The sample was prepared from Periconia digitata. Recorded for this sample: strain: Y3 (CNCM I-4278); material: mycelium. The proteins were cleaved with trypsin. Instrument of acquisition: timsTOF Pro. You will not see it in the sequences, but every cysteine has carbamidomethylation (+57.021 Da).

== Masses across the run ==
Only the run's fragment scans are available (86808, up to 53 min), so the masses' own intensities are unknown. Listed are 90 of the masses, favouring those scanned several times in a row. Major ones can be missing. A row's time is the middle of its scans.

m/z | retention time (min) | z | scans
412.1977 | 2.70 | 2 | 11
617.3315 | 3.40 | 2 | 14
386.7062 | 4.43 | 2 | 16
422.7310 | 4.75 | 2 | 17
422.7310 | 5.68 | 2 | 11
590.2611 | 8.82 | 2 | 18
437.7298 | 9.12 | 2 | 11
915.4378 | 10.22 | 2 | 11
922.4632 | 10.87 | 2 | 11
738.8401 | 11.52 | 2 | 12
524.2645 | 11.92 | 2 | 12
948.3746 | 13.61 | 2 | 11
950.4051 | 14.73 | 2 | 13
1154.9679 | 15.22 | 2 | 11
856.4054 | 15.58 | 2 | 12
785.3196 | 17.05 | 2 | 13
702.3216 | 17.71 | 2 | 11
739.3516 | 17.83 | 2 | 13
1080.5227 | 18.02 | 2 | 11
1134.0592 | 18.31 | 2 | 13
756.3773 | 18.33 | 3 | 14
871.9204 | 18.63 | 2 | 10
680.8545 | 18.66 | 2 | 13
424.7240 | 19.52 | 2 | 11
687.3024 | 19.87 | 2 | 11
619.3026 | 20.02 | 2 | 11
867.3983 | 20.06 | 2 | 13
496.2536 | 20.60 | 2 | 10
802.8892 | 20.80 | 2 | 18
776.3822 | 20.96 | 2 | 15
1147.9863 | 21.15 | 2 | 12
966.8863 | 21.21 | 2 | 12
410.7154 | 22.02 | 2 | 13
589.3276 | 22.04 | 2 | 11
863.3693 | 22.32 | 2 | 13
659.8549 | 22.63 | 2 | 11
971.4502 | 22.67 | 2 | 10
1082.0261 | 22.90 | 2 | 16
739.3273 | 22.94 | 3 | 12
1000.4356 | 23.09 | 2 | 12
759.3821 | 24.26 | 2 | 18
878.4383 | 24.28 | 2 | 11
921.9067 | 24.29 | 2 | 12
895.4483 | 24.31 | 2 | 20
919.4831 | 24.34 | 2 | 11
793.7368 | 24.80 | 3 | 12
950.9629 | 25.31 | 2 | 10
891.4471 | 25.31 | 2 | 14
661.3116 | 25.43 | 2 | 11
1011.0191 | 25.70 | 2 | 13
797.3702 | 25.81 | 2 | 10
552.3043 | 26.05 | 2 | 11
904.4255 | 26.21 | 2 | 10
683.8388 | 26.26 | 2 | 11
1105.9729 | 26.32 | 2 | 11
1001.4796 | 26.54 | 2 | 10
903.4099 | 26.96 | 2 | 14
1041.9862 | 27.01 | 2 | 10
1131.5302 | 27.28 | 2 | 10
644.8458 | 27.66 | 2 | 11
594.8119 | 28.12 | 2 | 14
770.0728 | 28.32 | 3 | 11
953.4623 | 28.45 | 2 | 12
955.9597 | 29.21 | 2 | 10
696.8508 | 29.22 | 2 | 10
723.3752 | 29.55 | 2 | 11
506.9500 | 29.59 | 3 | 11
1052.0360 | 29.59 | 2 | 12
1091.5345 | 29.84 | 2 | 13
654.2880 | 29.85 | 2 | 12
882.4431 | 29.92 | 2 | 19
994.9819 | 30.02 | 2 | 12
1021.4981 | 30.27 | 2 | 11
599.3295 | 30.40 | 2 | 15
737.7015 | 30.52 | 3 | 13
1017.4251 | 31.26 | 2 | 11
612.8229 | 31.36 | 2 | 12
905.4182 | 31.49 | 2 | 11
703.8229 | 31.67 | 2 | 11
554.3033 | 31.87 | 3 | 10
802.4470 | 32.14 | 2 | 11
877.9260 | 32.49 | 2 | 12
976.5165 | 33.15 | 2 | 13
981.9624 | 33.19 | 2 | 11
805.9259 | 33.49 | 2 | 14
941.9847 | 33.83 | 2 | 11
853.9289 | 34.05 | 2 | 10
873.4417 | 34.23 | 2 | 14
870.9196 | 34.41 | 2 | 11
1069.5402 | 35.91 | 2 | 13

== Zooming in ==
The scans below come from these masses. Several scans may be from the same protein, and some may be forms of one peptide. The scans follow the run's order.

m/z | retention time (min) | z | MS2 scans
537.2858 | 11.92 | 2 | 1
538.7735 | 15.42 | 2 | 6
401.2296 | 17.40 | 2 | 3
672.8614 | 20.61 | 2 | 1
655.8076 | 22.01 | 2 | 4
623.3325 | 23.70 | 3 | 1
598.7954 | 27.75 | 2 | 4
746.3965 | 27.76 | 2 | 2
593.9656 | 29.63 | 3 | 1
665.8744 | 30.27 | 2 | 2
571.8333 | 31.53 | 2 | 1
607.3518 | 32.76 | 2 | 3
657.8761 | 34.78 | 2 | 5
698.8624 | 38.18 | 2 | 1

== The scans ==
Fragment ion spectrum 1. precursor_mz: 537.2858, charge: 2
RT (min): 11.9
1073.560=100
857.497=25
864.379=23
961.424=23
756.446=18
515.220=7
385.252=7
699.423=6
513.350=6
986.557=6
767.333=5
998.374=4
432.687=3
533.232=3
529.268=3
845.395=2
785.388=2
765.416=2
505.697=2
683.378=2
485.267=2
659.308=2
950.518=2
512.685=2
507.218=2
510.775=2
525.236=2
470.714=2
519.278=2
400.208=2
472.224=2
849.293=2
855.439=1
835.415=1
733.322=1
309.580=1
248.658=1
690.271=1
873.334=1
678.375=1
Possible peptides:
1. SETGWKPLR, probability 0.99
Peak annotations: y3 385.25; y8-NH3^2 485.27; y4 513.35; y5 699.42; y6 756.45; y7 857.50; y8 986.56

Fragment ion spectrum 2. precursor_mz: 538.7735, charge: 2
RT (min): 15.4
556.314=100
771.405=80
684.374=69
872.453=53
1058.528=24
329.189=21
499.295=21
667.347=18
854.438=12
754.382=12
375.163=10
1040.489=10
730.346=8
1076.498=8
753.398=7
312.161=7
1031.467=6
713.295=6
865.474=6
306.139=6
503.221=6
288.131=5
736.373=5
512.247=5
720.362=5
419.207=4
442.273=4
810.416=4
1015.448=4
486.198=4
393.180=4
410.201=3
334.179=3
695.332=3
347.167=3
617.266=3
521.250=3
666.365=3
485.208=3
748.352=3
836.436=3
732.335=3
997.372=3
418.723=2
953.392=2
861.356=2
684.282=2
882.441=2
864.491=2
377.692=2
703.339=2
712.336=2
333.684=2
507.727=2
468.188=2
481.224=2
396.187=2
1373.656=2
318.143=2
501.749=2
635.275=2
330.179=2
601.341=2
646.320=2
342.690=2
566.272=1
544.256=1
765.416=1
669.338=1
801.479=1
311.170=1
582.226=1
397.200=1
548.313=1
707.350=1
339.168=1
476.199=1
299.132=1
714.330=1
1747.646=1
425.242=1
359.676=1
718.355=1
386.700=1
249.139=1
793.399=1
Possible peptides:
1. GFTSQGGLPGR, probability 0.99
Peak annotations: b3-H2O 288.13; b3 306.14; y3-NH3 312.16; y3 329.19; y7-NH3^2 334.18; y7^2 342.69; b4-H2O 375.16; y8-NH3^2 377.69; b4 393.18; y4-NH3 425.24; y4 442.27; y5 499.30; y10-NH3^2 501.75; b5-H2O 503.22; y6 556.31; b7-H2O 617.27; b7 635.28; y7-NH3 667.35; y7 684.37; a8 720.36; b8-H2O 730.35; b8 748.35; y8-H2O 753.40; y8-NH3 754.38; y8 771.41; y9-H2O 854.44; y9 872.45

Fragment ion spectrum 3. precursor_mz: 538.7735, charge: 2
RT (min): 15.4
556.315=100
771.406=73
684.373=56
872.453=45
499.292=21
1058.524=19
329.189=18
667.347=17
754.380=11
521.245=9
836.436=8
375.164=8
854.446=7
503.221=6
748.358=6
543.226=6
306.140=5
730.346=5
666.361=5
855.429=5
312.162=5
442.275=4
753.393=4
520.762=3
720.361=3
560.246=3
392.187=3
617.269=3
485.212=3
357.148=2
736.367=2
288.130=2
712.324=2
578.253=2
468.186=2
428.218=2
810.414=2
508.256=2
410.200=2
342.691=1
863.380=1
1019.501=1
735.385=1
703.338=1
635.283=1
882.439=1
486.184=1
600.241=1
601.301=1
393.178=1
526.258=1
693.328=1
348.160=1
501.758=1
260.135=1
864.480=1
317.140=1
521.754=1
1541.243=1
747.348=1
The same precursor as scan 2 and at about the same time. Shared peaks include scan 2's y3, y4, y5, y6, y7, y7^2, y8 and y9.
Possible peptides:
1. GFTSQGGLPGR, probability 0.99
Peak annotations: b3-H2O 288.13; b3 306.14; y3-NH3 312.16; y3 329.19; y7^2 342.69; b4-H2O 375.16; b4 393.18; y9-NH3^2 428.22; y4 442.28; y5 499.29; y10-NH3^2 501.76; b5-H2O 503.22; y6 556.32; b6-H2O 560.25; b6 578.25; b7-H2O 617.27; b7 635.28; y7-NH3 667.35; y7 684.37; a8 720.36; b8-H2O 730.35; b8 748.36; y8-H2O 753.39; y8-NH3 754.38; y8 771.41; y9-H2O 854.45; y9-NH3 855.43; y9 872.45

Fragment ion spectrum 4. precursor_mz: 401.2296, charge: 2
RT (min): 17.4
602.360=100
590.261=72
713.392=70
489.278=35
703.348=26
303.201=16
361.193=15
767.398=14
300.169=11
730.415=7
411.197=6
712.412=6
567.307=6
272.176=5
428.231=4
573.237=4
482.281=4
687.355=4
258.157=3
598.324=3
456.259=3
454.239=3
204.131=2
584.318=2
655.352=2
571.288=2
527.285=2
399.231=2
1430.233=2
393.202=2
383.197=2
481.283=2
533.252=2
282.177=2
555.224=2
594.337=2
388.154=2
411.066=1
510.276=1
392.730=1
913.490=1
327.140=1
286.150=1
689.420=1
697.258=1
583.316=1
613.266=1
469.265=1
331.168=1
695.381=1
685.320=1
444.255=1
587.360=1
Possible peptides:
1. AQLWVGK, probability 0.95
Peak annotations: y2 204.13; internal WV-CO 258.16; internal WV 286.15; internal LW 300.17; y3 303.20; internal LWVG 456.26; y4 489.28; b5 598.32; y5 602.36; b6 655.35; y6-NH3 713.39; y6 730.42

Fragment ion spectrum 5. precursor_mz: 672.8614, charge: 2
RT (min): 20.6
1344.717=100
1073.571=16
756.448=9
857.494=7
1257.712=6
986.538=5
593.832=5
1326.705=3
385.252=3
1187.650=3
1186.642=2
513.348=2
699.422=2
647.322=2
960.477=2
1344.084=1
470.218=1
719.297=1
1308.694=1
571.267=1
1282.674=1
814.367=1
Against scan 1, this peptide measures about 271.15 Da heavier. Shared peaks include that scan's y3, y4, y5, y6, y7 and y8.
Possible peptides:
1. SALSETGWKPLR, probability 0.99
Peak annotations: y3 385.25; b5-H2O 470.22; y4 513.35; b6-H2O 571.27; y10^2 593.83; y5 699.42; y6 756.45; b8-H2O 814.37; y7 857.49; b9 960.48; y8 986.54; y9 1073.57; y10 1186.64; y11 1257.71; p 1344.72

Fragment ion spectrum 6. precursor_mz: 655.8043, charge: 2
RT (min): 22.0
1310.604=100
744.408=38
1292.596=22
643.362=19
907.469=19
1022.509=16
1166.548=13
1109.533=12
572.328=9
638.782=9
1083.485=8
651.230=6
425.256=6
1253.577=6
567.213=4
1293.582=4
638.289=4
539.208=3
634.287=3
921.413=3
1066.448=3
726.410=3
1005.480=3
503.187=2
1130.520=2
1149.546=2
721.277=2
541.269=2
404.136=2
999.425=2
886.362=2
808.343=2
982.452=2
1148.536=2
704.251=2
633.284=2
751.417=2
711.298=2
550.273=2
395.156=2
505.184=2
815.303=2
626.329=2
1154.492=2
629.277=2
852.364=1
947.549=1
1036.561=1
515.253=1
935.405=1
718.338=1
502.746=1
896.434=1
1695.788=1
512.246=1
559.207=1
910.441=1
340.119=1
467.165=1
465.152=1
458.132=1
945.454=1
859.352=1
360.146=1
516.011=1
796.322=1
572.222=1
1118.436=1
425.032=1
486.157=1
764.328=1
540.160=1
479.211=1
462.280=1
Possible peptides:
1. GSGSDYTAFLHR, probability 0.99
Peak annotations: b5 404.14; y3 425.26; y8-H2O^2 502.75; a6 539.21; b6 567.21; y4 572.33; y5-NH3 626.33; y5 643.36; b8-H2O 721.28; y6-H2O 726.41; y6 744.41; b9 886.36; y7 907.47; b10 999.43; y8-NH3 1005.48; y8 1022.51; y9 1109.53; y10-H2O 1148.54; y10-NH3 1149.55; y10 1166.55; y11 1253.58; p 1310.60

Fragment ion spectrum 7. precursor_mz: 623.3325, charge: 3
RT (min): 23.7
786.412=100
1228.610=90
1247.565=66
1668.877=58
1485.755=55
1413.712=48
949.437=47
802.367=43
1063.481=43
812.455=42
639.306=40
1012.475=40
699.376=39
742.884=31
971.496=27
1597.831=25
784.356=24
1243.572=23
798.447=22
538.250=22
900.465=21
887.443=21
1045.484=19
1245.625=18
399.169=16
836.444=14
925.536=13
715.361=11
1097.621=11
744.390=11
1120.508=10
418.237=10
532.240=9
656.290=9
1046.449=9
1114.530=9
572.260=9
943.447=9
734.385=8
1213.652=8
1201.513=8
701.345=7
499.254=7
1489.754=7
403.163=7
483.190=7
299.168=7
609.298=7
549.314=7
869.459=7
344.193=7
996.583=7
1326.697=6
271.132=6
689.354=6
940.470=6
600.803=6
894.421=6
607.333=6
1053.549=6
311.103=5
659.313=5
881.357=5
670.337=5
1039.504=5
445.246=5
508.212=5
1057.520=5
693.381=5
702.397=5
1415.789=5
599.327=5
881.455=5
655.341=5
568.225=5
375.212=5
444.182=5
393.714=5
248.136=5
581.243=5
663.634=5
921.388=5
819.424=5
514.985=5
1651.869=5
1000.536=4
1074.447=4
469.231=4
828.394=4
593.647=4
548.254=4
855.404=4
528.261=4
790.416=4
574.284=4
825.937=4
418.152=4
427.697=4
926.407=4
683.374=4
Possible peptides:
1. AQAIASNDTALLTVTNHK, probability 0.99
Peak annotations: internal SNDT 418.15; y4 499.25; y10^2 549.31; b7-NH3 639.31; y12-NH3^2 655.34; y6 699.38; y14-NH3^2 734.39; y14^2 742.88; y15-H2O^2 790.42; y7 812.46; y16-H2O^2 825.94; y8 925.54; b10-NH3 926.41; b10 943.45; y9 996.58; b11-NH3 1039.50; y10 1097.62; y12 1326.70; y13 1413.71; y15 1597.83; y16-NH3 1651.87; y16 1668.88

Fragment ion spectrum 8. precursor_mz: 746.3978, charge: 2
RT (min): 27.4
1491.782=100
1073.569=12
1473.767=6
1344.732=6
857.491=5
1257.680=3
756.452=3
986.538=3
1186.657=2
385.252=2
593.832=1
Relative to scan 5, this peptide measures about 147.07 Da heavier. The peaks in common include that scan's y3, y6, y7, y8, y9, y10 and y10^2.
Possible peptides:
1. FSALSETGWKPLR, probability 0.99
Peak annotations: y3 385.25; y10^2 593.83; y6 756.45; y7 857.49; y8 986.54; y9 1073.57; y10 1186.66; y11 1257.68; y12 1344.73; p 1491.78

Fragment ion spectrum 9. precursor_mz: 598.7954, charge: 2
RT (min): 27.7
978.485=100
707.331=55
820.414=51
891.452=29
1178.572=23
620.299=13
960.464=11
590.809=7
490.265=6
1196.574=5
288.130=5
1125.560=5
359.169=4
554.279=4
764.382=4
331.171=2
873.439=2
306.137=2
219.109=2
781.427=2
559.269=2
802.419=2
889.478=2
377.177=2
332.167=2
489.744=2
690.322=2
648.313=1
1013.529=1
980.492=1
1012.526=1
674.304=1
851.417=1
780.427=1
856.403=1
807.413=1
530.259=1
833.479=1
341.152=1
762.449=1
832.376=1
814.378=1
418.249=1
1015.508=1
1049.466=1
Possible peptides:
1. AFSALSETGWK, probability 0.99
Peak annotations: b2 219.11; b3-H2O 288.13; b4-H2O 359.17; b4 377.18; y9^2 489.74; b5 490.27; y10-H2O^2 554.28; y5 620.30; y6 707.33; y7 820.41; y8-H2O 873.44; y8 891.45; y9-H2O 960.46; y9 978.49; y10 1125.56

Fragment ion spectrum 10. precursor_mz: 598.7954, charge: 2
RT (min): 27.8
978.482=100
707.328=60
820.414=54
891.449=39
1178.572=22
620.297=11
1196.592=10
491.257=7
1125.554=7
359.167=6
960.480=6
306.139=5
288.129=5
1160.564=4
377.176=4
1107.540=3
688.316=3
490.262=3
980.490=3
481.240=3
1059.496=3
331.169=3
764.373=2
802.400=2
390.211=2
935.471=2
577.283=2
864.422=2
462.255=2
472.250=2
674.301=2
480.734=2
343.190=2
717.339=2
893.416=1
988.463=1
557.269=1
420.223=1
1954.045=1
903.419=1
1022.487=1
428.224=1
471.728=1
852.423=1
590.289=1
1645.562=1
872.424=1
Same precursor as scan 9 and at about the same time. Recurring here: that scan's b4, b5, y5, y6, y7, y8, y9 and y10.
Possible peptides:
1. AFSALSETGWK, probability 0.99
Peak annotations: b3-H2O 288.13; b3 306.14; b4-H2O 359.17; b4 377.18; y3 390.21; b5-H2O 472.25; y9-H2O^2 480.73; b5 490.26; y4 491.26; p-NH3^2 590.29; y5 620.30; b7-H2O 688.32; y6 707.33; y7-H2O 802.40; y7 820.41; y8 891.45; y9-H2O 960.48; y9 978.48; y10-H2O 1107.54; y10 1125.55; p 1196.59

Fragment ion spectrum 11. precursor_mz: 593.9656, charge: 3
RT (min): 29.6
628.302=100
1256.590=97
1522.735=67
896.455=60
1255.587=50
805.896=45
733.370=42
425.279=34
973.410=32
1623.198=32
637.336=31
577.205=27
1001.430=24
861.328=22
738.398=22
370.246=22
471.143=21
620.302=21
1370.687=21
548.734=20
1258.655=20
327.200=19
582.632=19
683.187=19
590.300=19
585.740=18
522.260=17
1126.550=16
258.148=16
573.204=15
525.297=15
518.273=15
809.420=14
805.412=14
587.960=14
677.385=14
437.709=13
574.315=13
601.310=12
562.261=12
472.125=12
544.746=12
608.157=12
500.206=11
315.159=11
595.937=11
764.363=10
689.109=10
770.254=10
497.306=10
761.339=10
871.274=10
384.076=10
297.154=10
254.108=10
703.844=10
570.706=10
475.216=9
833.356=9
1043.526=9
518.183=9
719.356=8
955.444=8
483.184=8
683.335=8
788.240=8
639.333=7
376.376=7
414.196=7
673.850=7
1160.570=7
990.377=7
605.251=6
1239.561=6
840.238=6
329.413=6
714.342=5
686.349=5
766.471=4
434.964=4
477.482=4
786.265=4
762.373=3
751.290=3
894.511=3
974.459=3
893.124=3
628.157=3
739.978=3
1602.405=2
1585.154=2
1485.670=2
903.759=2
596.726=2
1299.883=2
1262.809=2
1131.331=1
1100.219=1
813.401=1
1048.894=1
Possible peptides:
1. AVSGPIPDFSATPDLHR, probability 0.99
Peak annotations: b3 258.15; b4-H2O 297.15; b4 315.16; a6 497.31; y9^2 522.26; b6 525.30; p-H2O^3 587.96; y5-NH3 620.30; y11^2 628.30; y5 637.34; b8-H2O 719.36; y13^2 733.37; y6 738.40; y15^2 805.41; y7 809.42; y8 896.46; y9 1043.53; y11 1255.59; y14 1522.74

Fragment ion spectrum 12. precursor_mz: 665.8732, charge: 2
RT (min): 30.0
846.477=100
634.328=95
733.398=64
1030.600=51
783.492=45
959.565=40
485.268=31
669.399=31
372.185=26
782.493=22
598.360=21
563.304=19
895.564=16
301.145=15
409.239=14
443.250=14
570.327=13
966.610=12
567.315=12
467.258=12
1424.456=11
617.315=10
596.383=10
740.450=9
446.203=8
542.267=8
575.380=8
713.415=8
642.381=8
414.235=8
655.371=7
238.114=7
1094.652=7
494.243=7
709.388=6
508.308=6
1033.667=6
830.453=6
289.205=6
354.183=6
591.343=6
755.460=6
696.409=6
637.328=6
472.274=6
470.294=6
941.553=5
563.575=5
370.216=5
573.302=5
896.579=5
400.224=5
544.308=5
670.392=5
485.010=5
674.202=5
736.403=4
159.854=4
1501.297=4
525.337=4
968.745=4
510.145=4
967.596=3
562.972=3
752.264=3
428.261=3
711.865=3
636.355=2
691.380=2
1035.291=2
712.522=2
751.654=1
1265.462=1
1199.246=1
Possible peptides:
1. TAQAILVAAGM[Oxidation]LR, probability 0.99
Peak annotations: b3 301.15; b4 372.19; y4-CH4SO 428.26; b5-H2O 467.26; b5 485.27; y6 634.33; y7-CH4SO 669.40; y7 733.40; y8 846.48; y9-CH4SO 895.56; y9 959.57; y10 1030.60

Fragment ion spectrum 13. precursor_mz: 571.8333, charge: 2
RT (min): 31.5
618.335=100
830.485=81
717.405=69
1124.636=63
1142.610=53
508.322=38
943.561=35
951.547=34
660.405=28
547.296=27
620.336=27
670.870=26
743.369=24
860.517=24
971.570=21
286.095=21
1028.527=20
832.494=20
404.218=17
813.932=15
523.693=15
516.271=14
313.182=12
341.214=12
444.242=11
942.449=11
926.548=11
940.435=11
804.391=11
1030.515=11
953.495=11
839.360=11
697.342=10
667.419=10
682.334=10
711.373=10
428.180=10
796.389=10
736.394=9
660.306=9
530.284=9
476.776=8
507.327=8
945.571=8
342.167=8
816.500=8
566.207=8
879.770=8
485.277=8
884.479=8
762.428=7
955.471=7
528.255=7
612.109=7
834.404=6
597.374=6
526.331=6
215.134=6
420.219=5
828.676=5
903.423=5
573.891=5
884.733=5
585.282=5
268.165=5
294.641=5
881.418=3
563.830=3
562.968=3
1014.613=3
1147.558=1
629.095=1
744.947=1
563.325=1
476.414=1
Possible peptides:
1. QAILVAAGMLR, probability 0.99
Peak annotations: b3 313.18; b5-H2O 507.33; b5-NH3 508.32; y5-NH3 530.28; y5 547.30; p-NH3^2 563.33; y6 618.34; b7 667.42; y7 717.41; y8 830.49; y9-NH3 926.55; y9 943.56; b10-NH3 951.55; y10 1014.61

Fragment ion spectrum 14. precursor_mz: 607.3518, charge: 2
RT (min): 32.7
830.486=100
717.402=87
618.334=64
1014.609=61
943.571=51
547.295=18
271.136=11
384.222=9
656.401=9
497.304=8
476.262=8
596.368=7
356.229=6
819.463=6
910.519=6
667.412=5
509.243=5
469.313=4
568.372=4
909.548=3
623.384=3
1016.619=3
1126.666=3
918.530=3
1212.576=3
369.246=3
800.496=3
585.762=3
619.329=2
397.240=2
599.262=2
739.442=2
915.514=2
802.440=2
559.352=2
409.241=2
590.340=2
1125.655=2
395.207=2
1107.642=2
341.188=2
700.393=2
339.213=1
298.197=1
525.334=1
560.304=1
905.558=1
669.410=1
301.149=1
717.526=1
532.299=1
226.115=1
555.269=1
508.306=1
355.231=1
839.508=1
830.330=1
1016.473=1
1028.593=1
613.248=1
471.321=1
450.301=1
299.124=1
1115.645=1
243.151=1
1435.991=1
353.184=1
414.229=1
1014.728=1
Relative to scan 13, this peptide measures about 71.04 Da heavier. Shared peaks include scan 13's y5, y6, y7, y8, y9 and y10. Shifted by that mass: scan 13's b3 to 384.22 (b4 here).
Possible peptides:
1. AQAILVAAGMLR, probability 0.99
Peak annotations: b3 271.14; internal LVAA 355.23; a4 356.23; b4 384.22; a5 469.31; y4 476.26; b5 497.30; y5 547.30; b6 596.37; y6 618.33; b7 667.41; y7 717.40; y8 830.49; y9 943.57; y10 1014.61

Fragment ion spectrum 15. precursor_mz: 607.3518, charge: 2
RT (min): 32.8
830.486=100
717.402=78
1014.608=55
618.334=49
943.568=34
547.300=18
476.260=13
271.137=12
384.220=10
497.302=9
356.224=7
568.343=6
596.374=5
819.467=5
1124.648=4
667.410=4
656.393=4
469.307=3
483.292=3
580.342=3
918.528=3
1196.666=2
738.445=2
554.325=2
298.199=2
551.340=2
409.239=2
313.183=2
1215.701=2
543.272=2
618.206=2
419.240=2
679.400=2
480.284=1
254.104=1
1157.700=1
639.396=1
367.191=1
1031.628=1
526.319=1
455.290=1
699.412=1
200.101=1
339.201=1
Same precursor as scan 14 and at about the same time. The peaks in common include scan 14's b7, y4, y5, y6, y7, y8, y9 and y10.
Possible peptides:
1. AQAILVAAGMLR, probability 0.99
Peak annotations: b2 200.10; b3 271.14; internal QAI 313.18; a4 356.22; b4-NH3 367.19; b4 384.22; y3 419.24; a5 469.31; y4 476.26; b5-NH3 480.28; b5 497.30; y5 547.30; b6 596.37; y6 618.33; b7 667.41; y7 717.40; b8 738.45; y8 830.49; y9 943.57; y10 1014.61

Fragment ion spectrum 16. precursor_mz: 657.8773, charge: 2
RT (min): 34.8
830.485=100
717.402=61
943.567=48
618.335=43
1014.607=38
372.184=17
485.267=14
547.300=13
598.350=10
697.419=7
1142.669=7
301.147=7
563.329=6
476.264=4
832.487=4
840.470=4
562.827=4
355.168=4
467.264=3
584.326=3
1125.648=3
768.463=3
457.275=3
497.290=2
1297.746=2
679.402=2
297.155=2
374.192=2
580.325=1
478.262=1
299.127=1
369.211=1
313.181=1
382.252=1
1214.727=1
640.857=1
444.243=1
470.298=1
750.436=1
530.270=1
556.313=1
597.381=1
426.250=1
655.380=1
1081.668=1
Against scan 12, the neutral mass is about 15.99 Da lighter. Shared peaks include that scan's b3, b4 and b5. Shifted by that mass: scan 12's y6 to 618.34, y7 to 717.40, y8 to 830.49, y9 to 943.57, y10 to 1014.61.
Possible peptides:
1. TAQAILVAAGMLR, probability 0.99
Peak annotations: b3 301.15; b4 372.18; a5 457.28; b5-H2O 467.26; y4 476.26; b5 485.27; y5-NH3 530.27; y5 547.30; y11-NH3^2 563.33; b6 598.35; y6 618.34; b7-H2O 679.40; b7 697.42; y7 717.40; b8-H2O 750.44; b8 768.46; y8 830.49; y9 943.57; y10 1014.61; y11-NH3 1125.65; y11 1142.67

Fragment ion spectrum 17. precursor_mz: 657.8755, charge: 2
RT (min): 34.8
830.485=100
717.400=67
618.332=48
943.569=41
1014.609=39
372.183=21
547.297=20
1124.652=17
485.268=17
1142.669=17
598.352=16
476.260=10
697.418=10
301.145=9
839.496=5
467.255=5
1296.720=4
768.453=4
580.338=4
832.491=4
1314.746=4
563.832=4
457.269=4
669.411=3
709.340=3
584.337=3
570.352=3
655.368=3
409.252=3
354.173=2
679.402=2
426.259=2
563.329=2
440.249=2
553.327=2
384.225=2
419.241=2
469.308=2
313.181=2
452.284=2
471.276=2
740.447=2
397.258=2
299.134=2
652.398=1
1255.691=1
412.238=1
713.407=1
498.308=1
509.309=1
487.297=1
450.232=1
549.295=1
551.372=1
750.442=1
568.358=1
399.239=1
The same precursor as scan 16 and at about the same time. The peaks in common include that scan's y4, y5, y6, y7, y8, y9, y10 and y11.
Possible peptides:
1. TAQAILVAAGMLR, probability 0.99
Peak annotations: b3 301.15; b4-H2O 354.17; b4 372.18; y3 419.24; b5-H2O 467.26; y4 476.26; b5 485.27; y5 547.30; y11-NH3^2 563.33; a6 570.35; b6-H2O 580.34; b6 598.35; y6 618.33; b7-H2O 679.40; b7 697.42; y7 717.40; b8-H2O 750.44; b8 768.45; y8 830.49; b9 839.50; y9 943.57; y10 1014.61; y11 1142.67; p 1314.75

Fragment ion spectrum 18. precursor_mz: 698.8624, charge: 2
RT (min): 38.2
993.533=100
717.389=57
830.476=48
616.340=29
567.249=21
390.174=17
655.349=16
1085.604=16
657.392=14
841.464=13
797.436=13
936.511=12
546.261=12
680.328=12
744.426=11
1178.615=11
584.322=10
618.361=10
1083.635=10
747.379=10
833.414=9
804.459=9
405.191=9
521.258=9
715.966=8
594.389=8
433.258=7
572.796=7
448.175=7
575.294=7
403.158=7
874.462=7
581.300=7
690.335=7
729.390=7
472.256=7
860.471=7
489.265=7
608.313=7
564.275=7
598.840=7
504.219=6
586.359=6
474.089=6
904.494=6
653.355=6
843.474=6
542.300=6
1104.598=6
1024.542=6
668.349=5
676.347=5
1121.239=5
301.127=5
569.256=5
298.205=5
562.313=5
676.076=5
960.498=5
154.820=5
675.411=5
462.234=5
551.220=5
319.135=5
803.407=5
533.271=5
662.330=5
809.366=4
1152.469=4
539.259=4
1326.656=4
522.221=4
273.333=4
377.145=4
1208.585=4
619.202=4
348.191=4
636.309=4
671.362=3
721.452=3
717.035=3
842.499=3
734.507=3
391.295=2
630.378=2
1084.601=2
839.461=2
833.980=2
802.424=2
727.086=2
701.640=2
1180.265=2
Possible peptides:
1. AFGQYLTLLAYH, probability 0.99
Peak annotations: y2-H2O 301.13; y2 319.14; internal LAY 348.19; y3 390.17; internal GQYL 462.23; a5 539.26; b5 567.25; y10-NH3^2 581.30; y5 616.34; b6-H2O 662.33; b6 680.33; p-NH3^2 690.34; y6 717.39; y7 830.48; y8 993.53; y10 1178.62

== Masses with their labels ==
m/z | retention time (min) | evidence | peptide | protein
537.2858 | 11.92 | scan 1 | SETGWKPLR | Uncharacterized protein (A0A9W4UQT6)
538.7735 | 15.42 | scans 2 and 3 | GFTSQGGLPGR | Uncharacterized protein (A0A9W4UQT6)
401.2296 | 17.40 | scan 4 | AQLWVGK | Uncharacterized protein (A0A9W4UQT6)
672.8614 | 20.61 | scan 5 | SALSETGWKPLR | Uncharacterized protein (A0A9W4UQT6)
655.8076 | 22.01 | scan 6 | GSGSDYTAFLHR | Uncharacterized protein (A0A9W4UQT6)
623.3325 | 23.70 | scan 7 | AQAIASNDTALLTVTNHK | Uncharacterized protein (A0A9W4UQT6)
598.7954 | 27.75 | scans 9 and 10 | AFSALSETGWK | Uncharacterized protein (A0A9W4UQT6)
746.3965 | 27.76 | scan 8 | FSALSETGWKPLR | Uncharacterized protein (A0A9W4UQT6)
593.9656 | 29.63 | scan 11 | AVSGPIPDFSATPDLHR | Uncharacterized protein (A0A9W4UQT6)
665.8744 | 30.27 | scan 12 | TAQAILVAAGM[Oxidation]LR | Uncharacterized protein (A0A9W4UQT6)
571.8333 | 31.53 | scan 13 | QAILVAAGMLR | Uncharacterized protein (A0A9W4UQT6)
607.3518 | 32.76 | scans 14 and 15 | AQAILVAAGMLR | Uncharacterized protein (A0A9W4UQT6)
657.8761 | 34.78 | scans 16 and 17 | TAQAILVAAGMLR | Uncharacterized protein (A0A9W4UQT6)
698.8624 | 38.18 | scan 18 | AFGQYLTLLAYH | Uncharacterized protein (A0A9W4UQT6)

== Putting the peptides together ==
- Scans 1, 2, 3, 4, 5, 6, 7, 8, 9, 10, 11, 12, 13, 14, 15, 16, 17 and 18: 13 peptides of Uncharacterized protein (PDIGIT_LOCUS12450, A0A9W4UQT6). These scans cover residues 387-400, 441-457, 494-505, 548-559, 631-648, 655-665 and 702-721 of its 722 residues.